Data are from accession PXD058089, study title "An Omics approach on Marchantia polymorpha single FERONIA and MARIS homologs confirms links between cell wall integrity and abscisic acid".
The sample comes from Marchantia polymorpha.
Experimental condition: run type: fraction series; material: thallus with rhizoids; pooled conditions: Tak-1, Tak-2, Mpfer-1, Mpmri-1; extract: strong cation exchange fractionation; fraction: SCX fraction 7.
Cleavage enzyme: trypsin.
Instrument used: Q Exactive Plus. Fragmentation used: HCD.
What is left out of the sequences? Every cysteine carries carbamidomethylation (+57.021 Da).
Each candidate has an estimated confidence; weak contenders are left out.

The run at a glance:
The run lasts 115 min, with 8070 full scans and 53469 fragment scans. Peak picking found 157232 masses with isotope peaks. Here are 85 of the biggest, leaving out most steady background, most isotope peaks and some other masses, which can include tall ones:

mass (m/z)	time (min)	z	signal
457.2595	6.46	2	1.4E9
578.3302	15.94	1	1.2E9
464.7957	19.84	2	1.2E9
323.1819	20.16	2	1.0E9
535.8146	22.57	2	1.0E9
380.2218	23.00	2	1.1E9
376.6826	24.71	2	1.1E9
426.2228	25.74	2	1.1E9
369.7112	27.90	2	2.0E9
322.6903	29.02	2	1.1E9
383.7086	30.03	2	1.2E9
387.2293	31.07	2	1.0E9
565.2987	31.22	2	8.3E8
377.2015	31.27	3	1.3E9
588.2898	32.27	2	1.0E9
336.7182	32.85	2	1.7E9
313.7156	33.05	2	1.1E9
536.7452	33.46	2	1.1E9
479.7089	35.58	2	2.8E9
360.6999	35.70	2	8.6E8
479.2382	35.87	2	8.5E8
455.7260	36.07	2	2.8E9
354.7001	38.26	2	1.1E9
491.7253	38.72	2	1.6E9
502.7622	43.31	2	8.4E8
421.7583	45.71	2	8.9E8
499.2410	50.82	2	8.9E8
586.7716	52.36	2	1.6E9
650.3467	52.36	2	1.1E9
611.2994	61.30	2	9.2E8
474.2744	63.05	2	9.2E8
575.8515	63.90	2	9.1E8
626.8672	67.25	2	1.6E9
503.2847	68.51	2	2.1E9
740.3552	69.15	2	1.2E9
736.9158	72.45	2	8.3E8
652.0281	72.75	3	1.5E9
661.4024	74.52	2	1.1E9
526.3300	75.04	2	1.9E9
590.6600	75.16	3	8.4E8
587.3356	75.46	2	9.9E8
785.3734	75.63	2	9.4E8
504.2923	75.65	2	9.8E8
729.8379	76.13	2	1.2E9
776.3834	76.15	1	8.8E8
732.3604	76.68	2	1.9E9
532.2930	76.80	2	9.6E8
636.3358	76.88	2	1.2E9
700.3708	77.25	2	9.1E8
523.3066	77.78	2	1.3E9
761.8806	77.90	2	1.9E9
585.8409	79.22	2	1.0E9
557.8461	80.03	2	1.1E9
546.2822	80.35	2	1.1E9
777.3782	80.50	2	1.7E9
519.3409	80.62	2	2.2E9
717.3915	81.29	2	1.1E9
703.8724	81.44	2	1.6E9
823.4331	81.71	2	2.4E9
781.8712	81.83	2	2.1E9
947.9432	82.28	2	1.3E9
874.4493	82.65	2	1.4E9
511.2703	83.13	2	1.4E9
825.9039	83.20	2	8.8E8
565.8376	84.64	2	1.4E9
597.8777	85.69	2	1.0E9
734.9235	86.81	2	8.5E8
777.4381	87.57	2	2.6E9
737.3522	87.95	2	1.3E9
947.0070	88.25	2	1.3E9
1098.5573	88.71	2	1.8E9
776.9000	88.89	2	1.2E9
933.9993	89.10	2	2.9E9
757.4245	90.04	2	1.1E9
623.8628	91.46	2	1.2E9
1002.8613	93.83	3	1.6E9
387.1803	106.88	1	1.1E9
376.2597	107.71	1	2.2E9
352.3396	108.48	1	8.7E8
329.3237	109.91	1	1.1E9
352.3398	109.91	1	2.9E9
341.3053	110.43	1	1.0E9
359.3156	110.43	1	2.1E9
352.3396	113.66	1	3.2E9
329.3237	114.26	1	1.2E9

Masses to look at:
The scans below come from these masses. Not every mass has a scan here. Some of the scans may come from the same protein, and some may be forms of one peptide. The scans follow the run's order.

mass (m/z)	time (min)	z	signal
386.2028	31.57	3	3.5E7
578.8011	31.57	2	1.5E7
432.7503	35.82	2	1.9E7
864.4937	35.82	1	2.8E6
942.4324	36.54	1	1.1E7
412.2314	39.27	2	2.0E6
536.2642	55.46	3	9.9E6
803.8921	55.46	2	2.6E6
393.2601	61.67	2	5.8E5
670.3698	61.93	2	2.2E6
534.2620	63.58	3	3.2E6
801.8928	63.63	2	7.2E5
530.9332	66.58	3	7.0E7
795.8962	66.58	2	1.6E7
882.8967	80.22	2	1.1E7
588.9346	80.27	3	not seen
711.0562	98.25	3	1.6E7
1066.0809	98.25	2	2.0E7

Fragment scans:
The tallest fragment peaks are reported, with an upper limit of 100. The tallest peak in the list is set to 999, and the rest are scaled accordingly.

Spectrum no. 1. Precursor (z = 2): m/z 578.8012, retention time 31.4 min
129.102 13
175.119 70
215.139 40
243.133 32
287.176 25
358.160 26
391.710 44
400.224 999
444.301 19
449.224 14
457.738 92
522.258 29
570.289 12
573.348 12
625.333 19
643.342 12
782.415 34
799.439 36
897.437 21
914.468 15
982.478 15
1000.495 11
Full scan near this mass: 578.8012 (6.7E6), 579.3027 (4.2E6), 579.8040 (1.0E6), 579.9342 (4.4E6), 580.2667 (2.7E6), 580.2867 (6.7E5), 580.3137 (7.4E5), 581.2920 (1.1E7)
First choice: IEDPEEIRR
Probability: 99%
Protein: Uncharacterized protein (AXG93_1112s1170, A0A176WAF6)
Annotation: y1 at 175.12, a2 at 215.14, b2 at 243.13, y4 2+ at 287.18, b3 at 358.16, y6-NH3 2+ at 391.71, y6 2+ at 400.22, y3 at 444.30, y7-NH3 2+ at 449.22, y7 2+ at 457.74, y8 2+ at 522.26, precursor-NH3 2+ at 570.29, y4 at 573.35, internal PEEIR at 625.33, y6-NH3 at 782.42, y6 at 799.44, y7-NH3 at 897.44, y7 at 914.47, b8 at 982.48

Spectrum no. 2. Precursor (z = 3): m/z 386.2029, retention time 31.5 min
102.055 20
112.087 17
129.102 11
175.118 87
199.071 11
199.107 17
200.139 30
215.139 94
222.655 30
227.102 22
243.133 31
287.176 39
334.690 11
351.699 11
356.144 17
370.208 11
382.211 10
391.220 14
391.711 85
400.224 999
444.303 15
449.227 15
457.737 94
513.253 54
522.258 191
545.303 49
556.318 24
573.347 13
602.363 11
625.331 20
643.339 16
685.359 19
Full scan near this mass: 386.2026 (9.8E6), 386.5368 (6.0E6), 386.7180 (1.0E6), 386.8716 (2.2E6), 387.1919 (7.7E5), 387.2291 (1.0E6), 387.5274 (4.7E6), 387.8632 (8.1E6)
Same neutral mass as scan 1, at another charge and at about the same time. The peaks in common include scan 1's b2, y1, y3, y4, y4 2+, y6 2+, y7 2+ and y8 2+.
First choice: IEDPEEIRR
Probability: 99%
Protein: Uncharacterized protein (AXG93_1112s1170, A0A176WAF6)
Annotation: imm. E at 102.06, imm. R-NH3 at 112.09, y1 at 175.12, internal PE-CO at 199.11, a2 at 215.14, y3 2+ at 222.66, internal PE at 227.10, b2 at 243.13, y4 2+ at 287.18, y5 2+ at 351.70, internal PEE at 356.14, y6-H2O 2+ at 391.22, y6-NH3 2+ at 391.71, y6 2+ at 400.22, y3 at 444.30, y7-NH3 2+ at 449.23, y7 2+ at 457.74, y8-H2O 2+ at 513.25, y8 2+ at 522.26, y4-NH3 at 556.32, y4 at 573.35, internal PEEIR at 625.33, y5-NH3 at 685.36

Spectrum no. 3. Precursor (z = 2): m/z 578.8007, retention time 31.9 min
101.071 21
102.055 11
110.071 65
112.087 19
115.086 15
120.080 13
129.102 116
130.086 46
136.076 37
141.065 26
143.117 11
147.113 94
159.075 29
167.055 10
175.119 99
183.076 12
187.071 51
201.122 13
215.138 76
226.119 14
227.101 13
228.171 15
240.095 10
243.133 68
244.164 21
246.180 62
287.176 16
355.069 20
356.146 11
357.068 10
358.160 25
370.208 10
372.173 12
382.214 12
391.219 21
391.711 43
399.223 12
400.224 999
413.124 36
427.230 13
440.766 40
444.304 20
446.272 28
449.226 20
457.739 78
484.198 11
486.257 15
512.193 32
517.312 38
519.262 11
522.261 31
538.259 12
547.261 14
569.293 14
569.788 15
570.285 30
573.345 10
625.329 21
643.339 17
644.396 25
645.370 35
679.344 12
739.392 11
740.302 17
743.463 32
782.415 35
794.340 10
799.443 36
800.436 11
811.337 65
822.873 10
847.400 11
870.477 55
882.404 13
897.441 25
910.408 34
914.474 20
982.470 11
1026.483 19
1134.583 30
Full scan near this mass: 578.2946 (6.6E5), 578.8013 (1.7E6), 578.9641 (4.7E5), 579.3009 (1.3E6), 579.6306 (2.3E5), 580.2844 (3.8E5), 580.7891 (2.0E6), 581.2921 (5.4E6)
Same neutral mass as scan 2, in a different charge state and at about the same time. Shared peaks include scan 2's b2, y1, y3, y4, y4 2+, y6 2+, y7 2+ and y8 2+.
First choice: IEDPEEIRR
Probability: 95%
Protein: Uncharacterized protein (AXG93_1112s1170, A0A176WAF6)
Annotation: imm. E at 102.06, imm. R-NH3 at 112.09, y1 at 175.12, a2 at 215.14, internal PE at 227.10, b2 at 243.13, y4 2+ at 287.18, internal PEE at 356.15, b3 at 358.16, internal EEI at 372.17, y6-H2O 2+ at 391.22, y6-NH3 2+ at 391.71, y6 2+ at 400.22, y3 at 444.30, y7-NH3 2+ at 449.23, y7 2+ at 457.74, y8 2+ at 522.26, precursor-H2O 2+ at 569.79, precursor-NH3 2+ at 570.29, y4 at 573.35, internal PEEIR at 625.33, y6-NH3 at 782.42, y6 at 799.44, y7-NH3 at 897.44, y7 at 914.47, b8 at 982.47, y8-NH3 at 1026.48

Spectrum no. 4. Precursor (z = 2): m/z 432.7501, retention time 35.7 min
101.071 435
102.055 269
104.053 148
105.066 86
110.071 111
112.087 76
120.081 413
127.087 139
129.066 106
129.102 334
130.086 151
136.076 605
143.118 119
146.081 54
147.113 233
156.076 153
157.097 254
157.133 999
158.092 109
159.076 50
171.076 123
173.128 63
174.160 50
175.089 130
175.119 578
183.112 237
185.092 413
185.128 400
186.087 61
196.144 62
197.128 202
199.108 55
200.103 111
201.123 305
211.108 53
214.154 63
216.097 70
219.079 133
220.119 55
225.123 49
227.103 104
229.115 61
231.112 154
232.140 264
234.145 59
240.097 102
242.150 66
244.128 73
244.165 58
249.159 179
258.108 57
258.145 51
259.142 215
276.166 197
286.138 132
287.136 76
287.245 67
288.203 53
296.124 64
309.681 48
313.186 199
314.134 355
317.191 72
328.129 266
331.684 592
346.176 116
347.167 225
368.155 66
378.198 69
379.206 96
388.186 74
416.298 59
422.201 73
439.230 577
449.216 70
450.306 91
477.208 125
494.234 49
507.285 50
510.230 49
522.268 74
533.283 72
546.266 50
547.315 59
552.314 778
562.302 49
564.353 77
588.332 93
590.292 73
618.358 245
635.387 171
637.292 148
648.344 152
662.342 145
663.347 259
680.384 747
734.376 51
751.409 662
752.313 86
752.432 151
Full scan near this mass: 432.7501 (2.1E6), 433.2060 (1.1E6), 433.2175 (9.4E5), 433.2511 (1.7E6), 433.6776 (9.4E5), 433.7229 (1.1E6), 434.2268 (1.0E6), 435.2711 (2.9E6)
First choice: LAQLYTR
Probability: 99%
Protein: Uncharacterized protein (AXG93_1112s1170, A0A176WAF6)
Annotation: imm. Q at 101.07, imm. R-NH3 at 112.09, imm. Y at 136.08, a2 at 157.13, y1-NH3 at 158.09, y1 at 175.12, b2 at 185.13, internal AQ at 200.10, internal QL-CO at 214.15, internal QL at 242.15, y2-NH3 at 259.14, y2 at 276.17, b3 at 313.19, y5-H2O 2+ at 331.68, y3-NH3 at 422.20, y3 at 439.23, y4 at 552.31, y5-NH3 at 663.35, y6-NH3 at 734.38, y6 at 751.41

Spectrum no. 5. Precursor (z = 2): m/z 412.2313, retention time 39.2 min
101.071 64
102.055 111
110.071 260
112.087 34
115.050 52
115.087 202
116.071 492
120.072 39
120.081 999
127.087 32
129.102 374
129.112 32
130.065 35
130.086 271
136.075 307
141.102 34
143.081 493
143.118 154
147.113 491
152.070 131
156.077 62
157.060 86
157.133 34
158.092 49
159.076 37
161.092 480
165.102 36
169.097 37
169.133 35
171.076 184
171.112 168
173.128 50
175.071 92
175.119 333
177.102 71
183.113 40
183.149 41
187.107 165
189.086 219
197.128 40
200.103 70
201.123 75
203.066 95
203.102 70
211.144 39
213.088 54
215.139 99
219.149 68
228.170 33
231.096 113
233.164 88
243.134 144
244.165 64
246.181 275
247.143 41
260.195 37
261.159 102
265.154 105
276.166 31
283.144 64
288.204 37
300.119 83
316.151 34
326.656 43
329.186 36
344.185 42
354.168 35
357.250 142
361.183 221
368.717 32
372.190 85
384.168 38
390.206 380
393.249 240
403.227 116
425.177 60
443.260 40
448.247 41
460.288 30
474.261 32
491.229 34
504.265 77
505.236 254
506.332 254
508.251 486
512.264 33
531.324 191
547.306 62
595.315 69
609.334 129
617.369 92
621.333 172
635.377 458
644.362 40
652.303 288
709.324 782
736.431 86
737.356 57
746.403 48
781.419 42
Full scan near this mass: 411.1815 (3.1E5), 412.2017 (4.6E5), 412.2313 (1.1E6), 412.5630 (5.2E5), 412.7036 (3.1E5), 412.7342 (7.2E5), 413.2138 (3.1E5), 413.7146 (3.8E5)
First choice: STEIFVK
Probability: 99%
Protein: Uncharacterized protein (AXG93_1112s1170, A0A176WAF6)
Annotation: imm. E at 102.06, imm. F at 120.08, y1-H2O at 129.10, y1-NH3 at 130.09, y1 at 147.11, a2 at 161.09, b2-H2O at 171.08, b2 at 189.09, y2-H2O at 228.17, y2 at 246.18, b3-H2O at 300.12, y6 2+ at 368.72, y3 at 393.25, precursor-H2O 2+ at 403.23, y4 at 506.33, y5-H2O at 617.37, y5 at 635.38, y6 at 736.43
Apparently also in the isolation window: SDIFGER [z=2] - y1 at 175.12, b2 at 203.07, b3 at 316.15, y3 at 361.18, y4 at 508.25, y5 at 621.33

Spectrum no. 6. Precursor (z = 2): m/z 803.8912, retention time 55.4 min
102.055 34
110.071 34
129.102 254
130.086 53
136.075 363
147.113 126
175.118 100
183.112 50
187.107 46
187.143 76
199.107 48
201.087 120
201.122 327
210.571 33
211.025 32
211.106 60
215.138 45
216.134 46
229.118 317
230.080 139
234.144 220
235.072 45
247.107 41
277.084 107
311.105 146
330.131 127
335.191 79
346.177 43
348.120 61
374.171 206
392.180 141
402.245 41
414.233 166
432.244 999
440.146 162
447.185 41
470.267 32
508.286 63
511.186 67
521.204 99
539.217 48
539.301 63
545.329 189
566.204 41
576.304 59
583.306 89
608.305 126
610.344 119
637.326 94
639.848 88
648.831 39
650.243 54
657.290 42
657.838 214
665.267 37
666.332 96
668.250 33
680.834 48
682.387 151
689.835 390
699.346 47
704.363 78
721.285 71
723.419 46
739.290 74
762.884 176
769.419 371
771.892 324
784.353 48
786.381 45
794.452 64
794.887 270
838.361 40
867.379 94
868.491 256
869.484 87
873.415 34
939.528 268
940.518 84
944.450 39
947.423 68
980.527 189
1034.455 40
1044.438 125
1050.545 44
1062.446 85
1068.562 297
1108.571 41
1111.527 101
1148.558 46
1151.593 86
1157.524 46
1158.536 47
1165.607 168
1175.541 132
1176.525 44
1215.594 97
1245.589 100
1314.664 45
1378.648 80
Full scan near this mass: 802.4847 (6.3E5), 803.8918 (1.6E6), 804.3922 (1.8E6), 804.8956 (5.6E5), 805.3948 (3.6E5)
First choice: EVYM[Oxidation]EAVSHLPTSK
Probability: 99%
Protein: Uncharacterized protein (AXG93_1112s1170, A0A176WAF6)
Annotation: a1 at 102.06, imm. H at 110.07, y1-H2O at 129.10, y1-NH3 at 130.09, imm. Y at 136.08, y1 at 147.11, internal VS at 187.11, internal PT at 199.11, a2 at 201.12, b2-H2O at 211.11, y2-H2O at 216.13, b2 at 229.12, y2 at 234.14, internal M[Oxidation]E at 277.08, internal YM[Oxidation] at 311.11, y3 at 335.19, internal M[Oxidation]EA at 348.12, b3-H2O at 374.17, b3 at 392.18, y4-H2O at 414.23, y4 at 432.24, internal YM[Oxidation]E at 440.15, y9 2+ at 470.27, internal YM[Oxidation]EA at 511.19, b4-H2O at 521.20, b4 at 539.22, y5 at 545.33, y11-CH4SO 2+ at 576.30, y11 2+ at 608.31, b5-H2O at 650.24, y12-CH4SO 2+ at 657.84, b5 at 668.25, y12-H2O 2+ at 680.83, y6 at 682.39, y12 2+ at 689.84, b6-H2O at 721.29, b6 at 739.29, y7 at 769.42, precursor-CH4SO 2+ at 771.89, precursor-H2O 2+ at 794.89, b7 at 838.36, y8 at 868.49, y9 at 939.53, a9 at 1034.46, b9-H2O at 1044.44, y10-H2O at 1050.55, b9 at 1062.45, y10 at 1068.56, b10-H2O at 1157.52, b10-H2O isotope at 1158.54, b10 at 1175.54, y11 at 1215.59, y12-CH4SO at 1314.66, y12 at 1378.65
Apparently also in the isolation window: AEELGQGEAIAHNLR [z=2] - y1 at 175.12, b2 at 201.09, b3 at 330.13, y3 at 402.25, y4 at 539.30, y5 at 610.34, y6 at 723.42, y9 at 980.53, y11 at 1165.61

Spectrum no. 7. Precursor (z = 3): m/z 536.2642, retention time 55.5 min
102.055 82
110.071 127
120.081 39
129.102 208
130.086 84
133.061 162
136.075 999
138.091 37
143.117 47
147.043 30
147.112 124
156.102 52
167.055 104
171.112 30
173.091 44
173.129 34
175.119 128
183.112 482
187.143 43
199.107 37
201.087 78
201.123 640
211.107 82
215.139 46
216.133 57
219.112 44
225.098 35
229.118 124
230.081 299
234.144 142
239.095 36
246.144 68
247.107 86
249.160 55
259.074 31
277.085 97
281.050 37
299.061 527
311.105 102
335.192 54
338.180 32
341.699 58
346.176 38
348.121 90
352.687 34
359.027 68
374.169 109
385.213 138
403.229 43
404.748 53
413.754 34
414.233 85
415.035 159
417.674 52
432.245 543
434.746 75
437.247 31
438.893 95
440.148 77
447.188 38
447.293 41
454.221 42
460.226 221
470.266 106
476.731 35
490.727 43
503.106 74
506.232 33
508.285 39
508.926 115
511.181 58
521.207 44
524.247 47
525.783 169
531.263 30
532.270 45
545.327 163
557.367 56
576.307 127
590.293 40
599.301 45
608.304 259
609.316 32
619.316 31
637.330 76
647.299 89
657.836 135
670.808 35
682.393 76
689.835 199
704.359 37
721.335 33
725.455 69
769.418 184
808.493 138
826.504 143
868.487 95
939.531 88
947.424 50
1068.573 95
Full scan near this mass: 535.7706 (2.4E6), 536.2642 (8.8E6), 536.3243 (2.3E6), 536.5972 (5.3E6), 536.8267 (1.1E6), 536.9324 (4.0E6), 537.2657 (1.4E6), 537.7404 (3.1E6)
The same neutral mass as scan 6, in a different charge state and at about the same time. Recurring here: scan 6's y6, y7, y8, y9, y9 2+, y10, y11 2+ and y12 2+.
First choice: EVYM[Oxidation]EAVSHLPTSK
Probability: 99%
Protein: Uncharacterized protein (AXG93_1112s1170, A0A176WAF6)
Annotation: a1 at 102.06, imm. H at 110.07, y1-H2O at 129.10, y1-NH3 at 130.09, imm. Y at 136.08, internal AV-CO at 143.12, y1 at 147.11, internal AV at 171.11, internal EA-CO at 173.09, internal PT at 199.11, internal EA at 201.09, a2 at 201.12, b2-H2O at 211.11, y2-H2O at 216.13, internal SH at 225.10, b2 at 229.12, y2 at 234.14, internal M[Oxidation]E-H2O at 259.07, internal M[Oxidation]E at 277.09, internal YM[Oxidation] at 311.11, y3 at 335.19, internal SHL at 338.18, y6 2+ at 341.70, internal M[Oxidation]EA at 348.12, b3-H2O at 374.17, y7 2+ at 385.21, y4-H2O at 414.23, y4 at 432.25, y8 2+ at 434.75, internal VSHL at 437.25, internal YM[Oxidation]E at 440.15, internal M[Oxidation]EAV at 447.19, y12 3+ at 460.23, y9 2+ at 470.27, b4-H2O at 521.21, y10-H2O 2+ at 525.78, y5 at 545.33, y11-CH4SO 2+ at 576.31, y11-H2O 2+ at 599.30, y11 2+ at 608.30, y12-CH4SO 2+ at 657.84, y6 at 682.39, y12 2+ at 689.84, y7 at 769.42, y8 at 868.49, y9 at 939.53, y10 at 1068.57

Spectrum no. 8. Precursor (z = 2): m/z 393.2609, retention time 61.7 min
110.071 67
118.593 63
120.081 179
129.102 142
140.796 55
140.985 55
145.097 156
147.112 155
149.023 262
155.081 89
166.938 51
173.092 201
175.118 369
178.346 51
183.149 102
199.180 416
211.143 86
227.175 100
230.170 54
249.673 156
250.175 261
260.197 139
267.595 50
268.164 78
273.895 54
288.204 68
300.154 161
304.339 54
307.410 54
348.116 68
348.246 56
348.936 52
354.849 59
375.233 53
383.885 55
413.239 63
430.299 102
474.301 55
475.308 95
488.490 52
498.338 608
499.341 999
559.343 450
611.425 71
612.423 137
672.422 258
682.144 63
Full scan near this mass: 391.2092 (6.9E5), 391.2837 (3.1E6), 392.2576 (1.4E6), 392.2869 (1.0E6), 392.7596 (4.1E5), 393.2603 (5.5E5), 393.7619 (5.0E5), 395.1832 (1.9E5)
First choice: LLEAVIK
Probability: 55%
Also possible: ILEAVIK (prob. 30%)
I/L variants: identical fragment masses.
Protein: Uncharacterized protein (AXG93_1112s1170, A0A176WAF6)
Annotation for the leading candidate: y1-H2O at 129.10, y1 at 147.11, a2 at 199.18, b2 at 227.18, y2 at 260.20, internal EAV at 300.15, internal LEAV at 413.24, y4 at 430.30, y5 at 559.34, y6 at 672.42

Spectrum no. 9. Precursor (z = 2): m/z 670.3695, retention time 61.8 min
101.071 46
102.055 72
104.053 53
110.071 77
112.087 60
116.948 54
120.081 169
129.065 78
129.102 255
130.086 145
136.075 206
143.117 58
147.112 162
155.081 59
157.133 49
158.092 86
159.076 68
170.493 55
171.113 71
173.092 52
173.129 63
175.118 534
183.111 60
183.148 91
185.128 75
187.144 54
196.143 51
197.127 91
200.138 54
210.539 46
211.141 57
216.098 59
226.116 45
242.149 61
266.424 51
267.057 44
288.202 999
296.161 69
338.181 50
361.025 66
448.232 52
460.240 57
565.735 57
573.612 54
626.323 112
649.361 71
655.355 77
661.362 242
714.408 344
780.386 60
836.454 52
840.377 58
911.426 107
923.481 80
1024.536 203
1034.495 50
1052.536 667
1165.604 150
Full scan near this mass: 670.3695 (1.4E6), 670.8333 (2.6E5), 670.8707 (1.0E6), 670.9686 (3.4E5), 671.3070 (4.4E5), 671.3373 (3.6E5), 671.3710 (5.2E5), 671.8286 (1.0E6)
First choice: [Gln->pyro-Glu]-QIASSRPISELR
Probability: 99%
Protein: Uncharacterized protein (AXG93_1112s1170, A0A176WAF6)
Annotation: imm. Q at 101.07, imm. E at 102.06, imm. R-NH3 at 112.09, internal IA-CO at 157.13, y1-NH3 at 158.09, internal AS at 159.08, y1 at 175.12, internal IA at 185.13, a2 at 197.13, y2 at 288.20, b3 at 296.16, b6 at 626.32, precursor-H2O 2+ at 661.36, y6 at 714.41, b8 at 836.45, b9 at 923.48, a10 at 1024.54, b10 at 1052.54, b11 at 1165.60

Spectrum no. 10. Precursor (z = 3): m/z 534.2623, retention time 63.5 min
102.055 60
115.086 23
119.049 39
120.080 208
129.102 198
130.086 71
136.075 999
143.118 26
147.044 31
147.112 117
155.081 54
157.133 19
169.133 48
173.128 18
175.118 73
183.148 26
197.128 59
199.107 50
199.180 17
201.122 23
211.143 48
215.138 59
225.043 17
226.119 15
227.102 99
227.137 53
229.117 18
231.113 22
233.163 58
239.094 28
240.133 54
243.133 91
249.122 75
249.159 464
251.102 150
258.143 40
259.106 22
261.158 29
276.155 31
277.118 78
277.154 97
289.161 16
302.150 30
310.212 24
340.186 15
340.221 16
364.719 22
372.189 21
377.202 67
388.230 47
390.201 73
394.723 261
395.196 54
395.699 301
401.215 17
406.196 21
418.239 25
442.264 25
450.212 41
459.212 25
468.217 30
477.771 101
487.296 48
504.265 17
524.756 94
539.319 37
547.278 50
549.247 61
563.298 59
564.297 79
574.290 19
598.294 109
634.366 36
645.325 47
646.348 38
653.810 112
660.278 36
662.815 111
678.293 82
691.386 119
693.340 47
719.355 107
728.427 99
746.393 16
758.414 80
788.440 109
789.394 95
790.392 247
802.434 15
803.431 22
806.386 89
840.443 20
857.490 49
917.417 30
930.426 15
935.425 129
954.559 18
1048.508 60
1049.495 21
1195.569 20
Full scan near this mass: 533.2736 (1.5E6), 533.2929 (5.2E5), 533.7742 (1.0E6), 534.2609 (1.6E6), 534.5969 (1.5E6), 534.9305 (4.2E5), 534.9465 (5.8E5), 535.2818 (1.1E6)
First choice: YLEFIEKEGDTEK
Probability: 99%
Protein: Uncharacterized protein (AXG93_1112s1170, A0A176WAF6)
Annotation: imm. E at 102.06, imm. F at 120.08, y1-H2O at 129.10, y1-NH3 at 130.09, imm. Y at 136.08, y1 at 147.11, internal LE-CO at 215.14, internal FI-CO at 233.16, internal LE at 243.13, internal EF-CO at 249.12, a2 at 249.16, y2-H2O at 258.14, internal EF-H2O at 259.11, internal FI at 261.16, y2 at 276.16, internal EF at 277.12, b2 at 277.15, internal LEF-H2O at 372.19, y3 at 377.20, internal LEF at 390.20, b3 at 406.20, y8-H2O 2+ at 459.21, y8 2+ at 468.22, y9 2+ at 524.76, y5 at 549.25, y10 2+ at 598.29, y11-H2O 2+ at 653.81, y6-H2O at 660.28, y11 2+ at 662.82, y6 at 678.29, y12 2+ at 719.36, y7 at 806.39, y8-H2O at 917.42, y8 at 935.43, y9 at 1048.51, y10 at 1195.57

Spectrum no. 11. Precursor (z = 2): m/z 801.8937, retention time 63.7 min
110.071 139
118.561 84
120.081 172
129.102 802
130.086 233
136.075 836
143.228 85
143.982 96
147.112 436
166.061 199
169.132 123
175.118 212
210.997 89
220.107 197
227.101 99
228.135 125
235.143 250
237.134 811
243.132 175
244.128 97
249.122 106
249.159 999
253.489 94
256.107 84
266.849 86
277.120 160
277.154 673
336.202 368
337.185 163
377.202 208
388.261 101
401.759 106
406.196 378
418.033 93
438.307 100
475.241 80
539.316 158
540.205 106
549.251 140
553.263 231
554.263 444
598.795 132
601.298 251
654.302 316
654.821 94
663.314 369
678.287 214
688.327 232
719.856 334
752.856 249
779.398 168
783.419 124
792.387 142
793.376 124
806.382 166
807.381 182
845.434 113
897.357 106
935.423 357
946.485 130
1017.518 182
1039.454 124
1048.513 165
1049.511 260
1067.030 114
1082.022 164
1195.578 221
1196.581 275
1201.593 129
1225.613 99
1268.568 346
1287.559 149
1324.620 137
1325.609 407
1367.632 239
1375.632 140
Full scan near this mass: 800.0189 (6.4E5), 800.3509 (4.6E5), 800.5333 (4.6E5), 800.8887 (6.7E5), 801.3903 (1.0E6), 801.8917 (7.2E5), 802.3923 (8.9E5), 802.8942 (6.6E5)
First choice: YLEFIEKEGDTEK isolated at M+2
Probability: 99%
Protein: Uncharacterized protein (AXG93_1112s1170, A0A176WAF6)
Annotation: imm. F at 120.08, y1-H2O at 129.10, y1-NH3 at 130.09, imm. Y at 136.08, y1 at 147.11, a2 at 249.16, b2 at 277.15, y3 at 377.20, b3 at 406.20, y5 at 549.25, b4 at 553.26, b4 isotope at 554.26, b11-H2O 2+ at 654.30, b11 2+ at 663.31, y6 at 678.29, y7 at 806.38, y7 isotope at 807.38, y8 at 935.42, y9 at 1048.51, y9 isotope at 1049.51, y10 at 1195.58, y10 isotope at 1196.58, y11 at 1324.62, b11 at 1325.61

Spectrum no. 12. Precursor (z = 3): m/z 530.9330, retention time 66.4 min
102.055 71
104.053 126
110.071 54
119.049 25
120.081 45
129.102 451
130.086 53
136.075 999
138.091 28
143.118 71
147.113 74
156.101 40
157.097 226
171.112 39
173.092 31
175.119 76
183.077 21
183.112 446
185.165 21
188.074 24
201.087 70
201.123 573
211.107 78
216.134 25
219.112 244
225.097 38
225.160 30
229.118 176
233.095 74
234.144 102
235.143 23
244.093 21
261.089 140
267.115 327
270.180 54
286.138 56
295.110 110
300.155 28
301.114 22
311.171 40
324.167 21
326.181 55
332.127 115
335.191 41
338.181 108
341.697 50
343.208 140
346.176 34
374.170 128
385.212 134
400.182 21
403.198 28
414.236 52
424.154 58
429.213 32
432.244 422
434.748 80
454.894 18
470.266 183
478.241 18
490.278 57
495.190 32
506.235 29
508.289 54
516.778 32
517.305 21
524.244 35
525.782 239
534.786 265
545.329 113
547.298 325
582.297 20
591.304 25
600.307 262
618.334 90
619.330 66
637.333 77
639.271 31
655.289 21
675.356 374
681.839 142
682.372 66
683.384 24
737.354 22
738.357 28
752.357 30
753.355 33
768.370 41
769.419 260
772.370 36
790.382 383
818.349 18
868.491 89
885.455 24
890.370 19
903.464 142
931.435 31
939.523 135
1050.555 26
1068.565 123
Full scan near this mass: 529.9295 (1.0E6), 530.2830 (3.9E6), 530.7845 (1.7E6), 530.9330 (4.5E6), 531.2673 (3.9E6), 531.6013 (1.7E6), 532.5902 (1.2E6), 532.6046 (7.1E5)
Relative to scan 6, the neutral mass is about 15.99 Da lighter. Shared peaks include that scan's y3, y4, y5, y7, y8, y9, y9 2+ and y10. Shifted by that mass, divided by the ion's charge: scan 6's y11 2+ to 600.31, y12 2+ to 681.84.
First choice: EVYMEAVSHLPTSK
Probability: 99%
Protein: Uncharacterized protein (AXG93_1112s1170, A0A176WAF6)
Annotation: a1 at 102.06, imm. M at 104.05, imm. H at 110.07, y1-H2O at 129.10, y1-NH3 at 130.09, imm. Y at 136.08, internal AV-CO at 143.12, y1 at 147.11, internal AV at 171.11, internal EA-CO at 173.09, internal EA-H2O at 183.08, internal EA at 201.09, a2 at 201.12, b2-H2O at 211.11, y2-H2O at 216.13, internal SH at 225.10, b2 at 229.12, internal ME-CO at 233.10, y2 at 234.14, internal ME at 261.09, internal YM-CO at 267.12, internal PTS at 286.14, internal YM at 295.11, internal EAV at 300.16, internal VSH at 324.17, internal MEA at 332.13, y3 at 335.19, internal SHL at 338.18, y6 2+ at 341.70, b3-H2O at 374.17, y7 2+ at 385.21, y4-H2O at 414.24, internal YME at 424.15, y4 at 432.24, y8 2+ at 434.75, y12 3+ at 454.89, y9 2+ at 470.27, internal YMEA at 495.19, y10-H2O 2+ at 525.78, y10 2+ at 534.79, y5 at 545.33, y11-H2O 2+ at 591.30, y11 2+ at 600.31, y12 2+ at 681.84, y7 at 769.42, y8 at 868.49, y9 at 939.52, y10-H2O at 1050.56, y10 at 1068.57

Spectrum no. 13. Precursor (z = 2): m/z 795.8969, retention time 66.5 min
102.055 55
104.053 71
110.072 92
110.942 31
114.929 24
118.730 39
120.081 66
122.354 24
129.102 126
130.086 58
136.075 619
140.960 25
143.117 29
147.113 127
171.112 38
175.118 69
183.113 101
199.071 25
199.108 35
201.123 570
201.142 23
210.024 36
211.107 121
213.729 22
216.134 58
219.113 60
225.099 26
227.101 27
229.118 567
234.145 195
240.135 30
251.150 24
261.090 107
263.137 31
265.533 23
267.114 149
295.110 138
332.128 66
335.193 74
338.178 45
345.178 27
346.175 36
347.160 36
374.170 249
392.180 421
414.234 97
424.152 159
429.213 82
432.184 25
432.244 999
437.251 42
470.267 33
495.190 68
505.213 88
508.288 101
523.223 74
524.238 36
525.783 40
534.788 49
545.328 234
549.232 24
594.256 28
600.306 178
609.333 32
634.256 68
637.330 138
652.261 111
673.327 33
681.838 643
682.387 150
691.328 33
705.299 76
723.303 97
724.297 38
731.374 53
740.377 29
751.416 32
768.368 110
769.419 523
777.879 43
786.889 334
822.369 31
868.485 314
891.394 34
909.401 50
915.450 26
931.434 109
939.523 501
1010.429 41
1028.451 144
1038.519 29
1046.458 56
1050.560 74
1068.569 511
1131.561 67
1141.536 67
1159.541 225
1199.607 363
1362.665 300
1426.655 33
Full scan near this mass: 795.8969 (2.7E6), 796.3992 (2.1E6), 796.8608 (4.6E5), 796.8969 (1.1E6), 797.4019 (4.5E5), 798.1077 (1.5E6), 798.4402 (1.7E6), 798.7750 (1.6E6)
The same neutral mass as scan 12, at another charge and at about the same time. Recurring here: that scan's y7, y8, y9, y9 2+, y10, y10 2+, y11 2+ and y12 2+.
First choice: EVYMEAVSHLPTSK
Probability: 99%
Protein: Uncharacterized protein (AXG93_1112s1170, A0A176WAF6)
Annotation: a1 at 102.06, imm. M at 104.05, imm. H at 110.07, y1-H2O at 129.10, y1-NH3 at 130.09, imm. Y at 136.08, internal AV-CO at 143.12, y1 at 147.11, internal AV at 171.11, internal PT at 199.11, a2 at 201.12, b2-H2O at 211.11, y2-H2O at 216.13, internal SH at 225.10, b2 at 229.12, y2 at 234.15, internal HL at 251.15, internal ME at 261.09, internal VY at 263.14, internal YM-CO at 267.11, internal YM at 295.11, internal MEA at 332.13, y3 at 335.19, b3-H2O at 374.17, b3 at 392.18, y4-H2O at 414.23, internal YME at 424.15, y4 at 432.24, internal VSHL at 437.25, y9 2+ at 470.27, internal YMEA at 495.19, b4-H2O at 505.21, b4 at 523.22, y10-H2O 2+ at 525.78, y10 2+ at 534.79, y5 at 545.33, y11 2+ at 600.31, b5-H2O at 634.26, b5 at 652.26, y12-NH3 2+ at 673.33, y12 2+ at 681.84, y6 at 682.39, b6 at 723.30, y13 2+ at 731.37, y7 at 769.42, precursor-H2O 2+ at 786.89, b7 at 822.37, y8 at 868.49, b8-H2O at 891.39, b8 at 909.40, y9 at 939.52, b9-H2O at 1028.45, b9 at 1046.46, y10-H2O at 1050.56, y10 at 1068.57, b10-H2O at 1141.54, b10 at 1159.54, y11 at 1199.61, y12 at 1362.67, b13-H2O at 1426.66

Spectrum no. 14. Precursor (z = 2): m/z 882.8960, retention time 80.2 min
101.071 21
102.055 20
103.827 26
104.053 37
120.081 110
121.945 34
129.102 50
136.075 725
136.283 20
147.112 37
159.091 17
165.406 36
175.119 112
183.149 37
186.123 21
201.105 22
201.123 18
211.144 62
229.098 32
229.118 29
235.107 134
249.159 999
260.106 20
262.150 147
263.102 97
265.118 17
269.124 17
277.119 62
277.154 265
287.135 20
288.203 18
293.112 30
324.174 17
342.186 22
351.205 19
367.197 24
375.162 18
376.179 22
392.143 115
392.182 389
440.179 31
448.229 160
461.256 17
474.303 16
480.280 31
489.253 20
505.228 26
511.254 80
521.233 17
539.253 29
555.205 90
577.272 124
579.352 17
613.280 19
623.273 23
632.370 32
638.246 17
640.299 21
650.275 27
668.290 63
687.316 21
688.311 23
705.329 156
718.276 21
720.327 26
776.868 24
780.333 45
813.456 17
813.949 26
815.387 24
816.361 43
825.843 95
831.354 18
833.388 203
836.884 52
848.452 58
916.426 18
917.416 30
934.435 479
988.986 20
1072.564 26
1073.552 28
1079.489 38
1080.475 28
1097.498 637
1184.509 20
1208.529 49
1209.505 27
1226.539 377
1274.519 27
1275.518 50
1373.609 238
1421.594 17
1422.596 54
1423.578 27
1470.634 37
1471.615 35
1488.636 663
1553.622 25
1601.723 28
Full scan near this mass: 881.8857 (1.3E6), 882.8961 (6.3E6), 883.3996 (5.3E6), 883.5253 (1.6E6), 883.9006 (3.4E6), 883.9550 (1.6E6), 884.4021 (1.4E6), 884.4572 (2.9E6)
First choice: YIDFEYTQQEWSR
Probability: 99%
Protein: Uncharacterized protein (AXG93_1112s1170, A0A176WAF6)
Annotation: imm. Q at 101.07, imm. E at 102.06, imm. F at 120.08, imm. Y at 136.08, imm. W at 159.09, y1 at 175.12, internal ID-CO at 201.12, internal ID at 229.12, internal DF-CO at 235.11, a2 at 249.16, y2 at 262.15, internal DF at 263.10, internal YT at 265.12, internal FE at 277.12, b2 at 277.15, internal EY at 293.11, internal DFE at 392.14, b3 at 392.18, internal FEY at 440.18, y3 at 448.23, internal IDFE at 505.23, a4 at 511.25, b4-H2O at 521.23, b4 at 539.25, internal DFEY at 555.21, y4 at 577.27, a5 at 640.30, b5-H2O at 650.28, b5 at 668.29, y5 at 705.33, y6-NH3 at 816.36, b6 at 831.35, y6 at 833.39, y7-H2O at 916.43, y7-NH3 at 917.42, y7 at 934.44, y8-H2O at 1079.49, y8-NH3 at 1080.48, y8 at 1097.50, y9-H2O at 1208.53, y9-NH3 at 1209.51, y9 at 1226.54, y10 at 1373.61, y11-H2O at 1470.63, y11-NH3 at 1471.62, y11 at 1488.64, y12 at 1601.72

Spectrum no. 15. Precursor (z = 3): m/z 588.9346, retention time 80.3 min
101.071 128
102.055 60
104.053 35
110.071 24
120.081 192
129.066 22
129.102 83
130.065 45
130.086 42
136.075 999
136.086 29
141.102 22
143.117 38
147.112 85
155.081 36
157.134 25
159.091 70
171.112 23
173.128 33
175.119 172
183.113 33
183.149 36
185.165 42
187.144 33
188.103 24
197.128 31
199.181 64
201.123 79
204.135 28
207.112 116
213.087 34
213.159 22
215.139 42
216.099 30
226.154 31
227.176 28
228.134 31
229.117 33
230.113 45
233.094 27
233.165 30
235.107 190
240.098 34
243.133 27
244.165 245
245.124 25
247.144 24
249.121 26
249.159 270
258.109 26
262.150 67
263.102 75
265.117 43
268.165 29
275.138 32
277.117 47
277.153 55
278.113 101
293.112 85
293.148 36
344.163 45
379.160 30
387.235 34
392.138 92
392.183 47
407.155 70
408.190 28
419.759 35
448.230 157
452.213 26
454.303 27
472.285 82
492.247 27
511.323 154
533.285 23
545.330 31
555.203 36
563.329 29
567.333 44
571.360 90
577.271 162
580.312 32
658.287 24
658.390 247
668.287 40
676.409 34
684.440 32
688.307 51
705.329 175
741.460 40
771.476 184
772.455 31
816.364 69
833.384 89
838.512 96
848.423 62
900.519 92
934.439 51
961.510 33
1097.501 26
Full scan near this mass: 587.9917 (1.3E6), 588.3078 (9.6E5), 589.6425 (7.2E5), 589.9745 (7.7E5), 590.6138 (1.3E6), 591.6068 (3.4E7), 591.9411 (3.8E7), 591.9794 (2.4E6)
The same neutral mass as scan 14, at another charge and at about the same time. Recurring here: scan 14's y1, y2, y3, y4, y5, y6, y7 and y8.
First choice: YIDFEYTQQEWSR
Probability: 99%
Protein: Uncharacterized protein (AXG93_1112s1170, A0A176WAF6)
Annotation: imm. Q at 101.07, imm. E at 102.06, imm. F at 120.08, imm. Y at 136.08, imm. W at 159.09, y1 at 175.12, y2-NH3 at 245.12, a2 at 249.16, y2 at 262.15, b2 at 277.15, y5-H2O 2+ at 344.16, b3 at 392.18, y6-H2O 2+ at 408.19, y3 at 448.23, internal DFEY at 555.20, y4 at 577.27, b5 at 668.29, y5-NH3 at 688.31, y5 at 705.33, y6-NH3 at 816.36, y6 at 833.38, y7 at 934.44, y8 at 1097.50
Apparently also in the isolation window: AYASFSSTNPGLVSLPR [z=3] - b2 at 235.11, y4 at 472.29, y6 at 684.44, y7 at 741.46, y8 at 838.51

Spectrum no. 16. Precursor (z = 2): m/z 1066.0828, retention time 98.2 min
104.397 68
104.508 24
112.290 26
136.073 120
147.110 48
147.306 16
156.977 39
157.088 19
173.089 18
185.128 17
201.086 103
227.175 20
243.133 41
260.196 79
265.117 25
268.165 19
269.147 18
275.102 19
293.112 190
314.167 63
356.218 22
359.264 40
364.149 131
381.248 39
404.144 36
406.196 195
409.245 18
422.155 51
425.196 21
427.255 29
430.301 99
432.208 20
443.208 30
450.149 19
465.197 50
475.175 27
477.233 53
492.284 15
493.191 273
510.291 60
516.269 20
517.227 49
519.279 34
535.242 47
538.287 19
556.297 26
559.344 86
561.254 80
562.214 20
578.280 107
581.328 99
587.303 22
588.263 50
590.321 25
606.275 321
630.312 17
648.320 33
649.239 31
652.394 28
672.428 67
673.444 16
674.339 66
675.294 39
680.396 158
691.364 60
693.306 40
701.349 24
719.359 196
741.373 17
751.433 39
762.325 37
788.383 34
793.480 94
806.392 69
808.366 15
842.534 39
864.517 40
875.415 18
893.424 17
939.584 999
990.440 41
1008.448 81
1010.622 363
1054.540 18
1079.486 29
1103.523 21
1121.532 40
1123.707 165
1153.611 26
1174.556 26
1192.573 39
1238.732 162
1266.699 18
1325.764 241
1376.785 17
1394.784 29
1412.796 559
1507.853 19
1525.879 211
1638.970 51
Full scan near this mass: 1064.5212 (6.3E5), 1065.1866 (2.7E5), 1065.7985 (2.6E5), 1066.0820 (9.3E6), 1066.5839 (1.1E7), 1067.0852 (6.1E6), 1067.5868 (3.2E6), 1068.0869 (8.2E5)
First choice: AEYELLSSDLAPGLLEAVIK
Probability: 99%
Protein: Uncharacterized protein (AXG93_1112s1170, A0A176WAF6)
Annotation: imm. Y at 136.07, internal LA at 185.13, b2 at 201.09, internal LL at 227.18, internal EL at 243.13, y2 at 260.20, internal EY-CO at 265.12, internal PGL at 268.17, internal EY-H2O at 275.10, internal EY at 293.11, internal ELL at 356.22, y3 at 359.26, b3 at 364.15, internal PGLL at 381.25, internal EYE-H2O at 404.14, internal YEL at 406.20, internal EYE at 422.16, internal LLEA at 427.26, y4 at 430.30, a4 at 465.20, b4 at 493.19, internal PGLLE at 510.29, internal YELL at 519.28, internal EYEL at 535.24, y5 at 559.34, a5 at 578.28, internal PGLLEA at 581.33, b5-H2O at 588.26, b5 at 606.28, y6 at 672.43, a6 at 691.36, b6-H2O at 701.35, b6 at 719.36, b7-H2O at 788.38, b7 at 806.39, y8 at 842.53, b8-H2O at 875.42, b8 at 893.42, y9 at 939.58, b9-H2O at 990.44, b9 at 1008.45, y10 at 1010.62, b10-H2O at 1103.52, b10 at 1121.53, y11 at 1123.71, b11-H2O at 1174.56, b11 at 1192.57, y12 at 1238.73, y13 at 1325.76, y14-H2O at 1394.78, y14 at 1412.80, y15 at 1525.88, y16 at 1638.97

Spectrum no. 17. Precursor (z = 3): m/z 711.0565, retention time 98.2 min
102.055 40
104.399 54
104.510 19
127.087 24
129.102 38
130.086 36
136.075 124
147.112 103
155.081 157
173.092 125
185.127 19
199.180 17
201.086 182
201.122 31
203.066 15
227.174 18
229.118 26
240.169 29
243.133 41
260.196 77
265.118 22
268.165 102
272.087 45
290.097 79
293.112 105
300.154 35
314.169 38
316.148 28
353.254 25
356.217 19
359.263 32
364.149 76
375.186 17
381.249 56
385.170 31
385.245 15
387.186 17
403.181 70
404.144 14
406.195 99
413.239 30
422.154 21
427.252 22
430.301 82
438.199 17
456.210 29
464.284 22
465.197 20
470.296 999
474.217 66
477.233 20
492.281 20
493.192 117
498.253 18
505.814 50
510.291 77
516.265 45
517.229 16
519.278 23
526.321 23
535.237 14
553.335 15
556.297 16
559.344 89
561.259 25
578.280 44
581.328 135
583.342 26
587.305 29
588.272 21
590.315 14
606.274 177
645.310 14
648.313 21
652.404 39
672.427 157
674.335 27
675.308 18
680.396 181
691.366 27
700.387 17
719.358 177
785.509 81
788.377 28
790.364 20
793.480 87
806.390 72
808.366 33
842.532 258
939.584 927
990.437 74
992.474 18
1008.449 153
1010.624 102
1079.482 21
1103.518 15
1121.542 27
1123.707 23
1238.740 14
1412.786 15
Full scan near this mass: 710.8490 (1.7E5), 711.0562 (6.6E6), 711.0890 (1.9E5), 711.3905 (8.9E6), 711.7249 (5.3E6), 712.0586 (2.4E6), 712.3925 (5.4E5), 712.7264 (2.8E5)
The same neutral mass as scan 16, at another charge and at about the same time. Recurring here: that scan's y5, y6, y8, y9, y10, y11, y12 and y14.
First choice: AEYELLSSDLAPGLLEAVIK
Probability: 99%
Protein: Uncharacterized protein (AXG93_1112s1170, A0A176WAF6)
Annotation: imm. E at 102.06, internal PG-CO at 127.09, y1-H2O at 129.10, y1-NH3 at 130.09, imm. Y at 136.08, y1 at 147.11, internal PG at 155.08, a2 at 173.09, internal LA at 185.13, internal LL-CO at 199.18, b2 at 201.09, internal LS at 201.12, internal SD at 203.07, internal LL at 227.17, internal DL at 229.12, internal EL at 243.13, y2 at 260.20, internal EY-CO at 265.12, internal PGL at 268.17, internal SSD-H2O at 272.09, internal SSD at 290.10, internal EY at 293.11, internal DLA at 300.15, internal LEA at 314.17, internal SDL at 316.15, internal ELL at 356.22, y3 at 359.26, b3 at 364.15, internal PGLL at 381.25, internal SDLA at 387.19, internal LSSD at 403.18, internal EYE-H2O at 404.14, internal YEL at 406.20, internal GLLE at 413.24, internal EYE at 422.15, internal LLEA at 427.25, y4 at 430.30, a4 at 465.20, y9 2+ at 470.30, b4 at 493.19, y10 2+ at 505.81, internal PGLLE at 510.29, internal YELL at 519.28, internal EYEL at 535.24, y5 at 559.34, a5 at 578.28, internal PGLLEA at 581.33, b5 at 606.27, y6 at 672.43, a6 at 691.37, b6 at 719.36, y7 at 785.51, b7-H2O at 788.38, b7 at 806.39, y8 at 842.53, y9 at 939.58, b9-H2O at 990.44, b9 at 1008.45, y10 at 1010.62, b10-H2O at 1103.52, b10 at 1121.54, y11 at 1123.71, y12 at 1238.74, y14 at 1412.79

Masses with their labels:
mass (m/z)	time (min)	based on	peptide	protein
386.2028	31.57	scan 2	IEDPEEIRR	Uncharacterized protein (A0A176WAF6)
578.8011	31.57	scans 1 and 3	IEDPEEIRR	Uncharacterized protein (A0A176WAF6)
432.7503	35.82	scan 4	LAQLYTR	Uncharacterized protein (A0A176WAF6)
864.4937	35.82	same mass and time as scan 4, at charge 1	LAQLYTR	Uncharacterized protein (A0A176WAF6)
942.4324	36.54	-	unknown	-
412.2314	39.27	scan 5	STEIFVK	Uncharacterized protein (A0A176WAF6)
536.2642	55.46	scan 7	EVYM[Oxidation]EAVSHLPTSK	Uncharacterized protein (A0A176WAF6)
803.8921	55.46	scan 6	EVYM[Oxidation]EAVSHLPTSK	Uncharacterized protein (A0A176WAF6)
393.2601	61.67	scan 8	LLEAVIK (I or L uncertain)	Uncharacterized protein (A0A176WAF6)
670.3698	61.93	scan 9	[Gln->pyro-Glu]-QIASSRPISELR	Uncharacterized protein (A0A176WAF6)
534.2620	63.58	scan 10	YLEFIEKEGDTEK	Uncharacterized protein (A0A176WAF6)
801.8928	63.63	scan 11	YLEFIEKEGDTEK isolated at M+2	Uncharacterized protein (A0A176WAF6)
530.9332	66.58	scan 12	EVYMEAVSHLPTSK	Uncharacterized protein (A0A176WAF6)
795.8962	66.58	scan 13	EVYMEAVSHLPTSK	Uncharacterized protein (A0A176WAF6)
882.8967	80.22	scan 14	YIDFEYTQQEWSR	Uncharacterized protein (A0A176WAF6)
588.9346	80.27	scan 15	YIDFEYTQQEWSR	Uncharacterized protein (A0A176WAF6)
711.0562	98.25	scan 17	AEYELLSSDLAPGLLEAVIK	Uncharacterized protein (A0A176WAF6)
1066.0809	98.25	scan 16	AEYELLSSDLAPGLLEAVIK	Uncharacterized protein (A0A176WAF6)

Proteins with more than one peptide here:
- Scans 1, 2, 3, 4, 5, 6, 7, 8, 9, 10, 11, 12, 13, 14, 15, 16 and 17: 9 peptides of Uncharacterized protein (AXG93_1112s1170, A0A176WAF6). These scans cover residues 271-279, 301-320, 338-349, 444-456, 498-504, 528-547 and 604-617 of its 865 residues.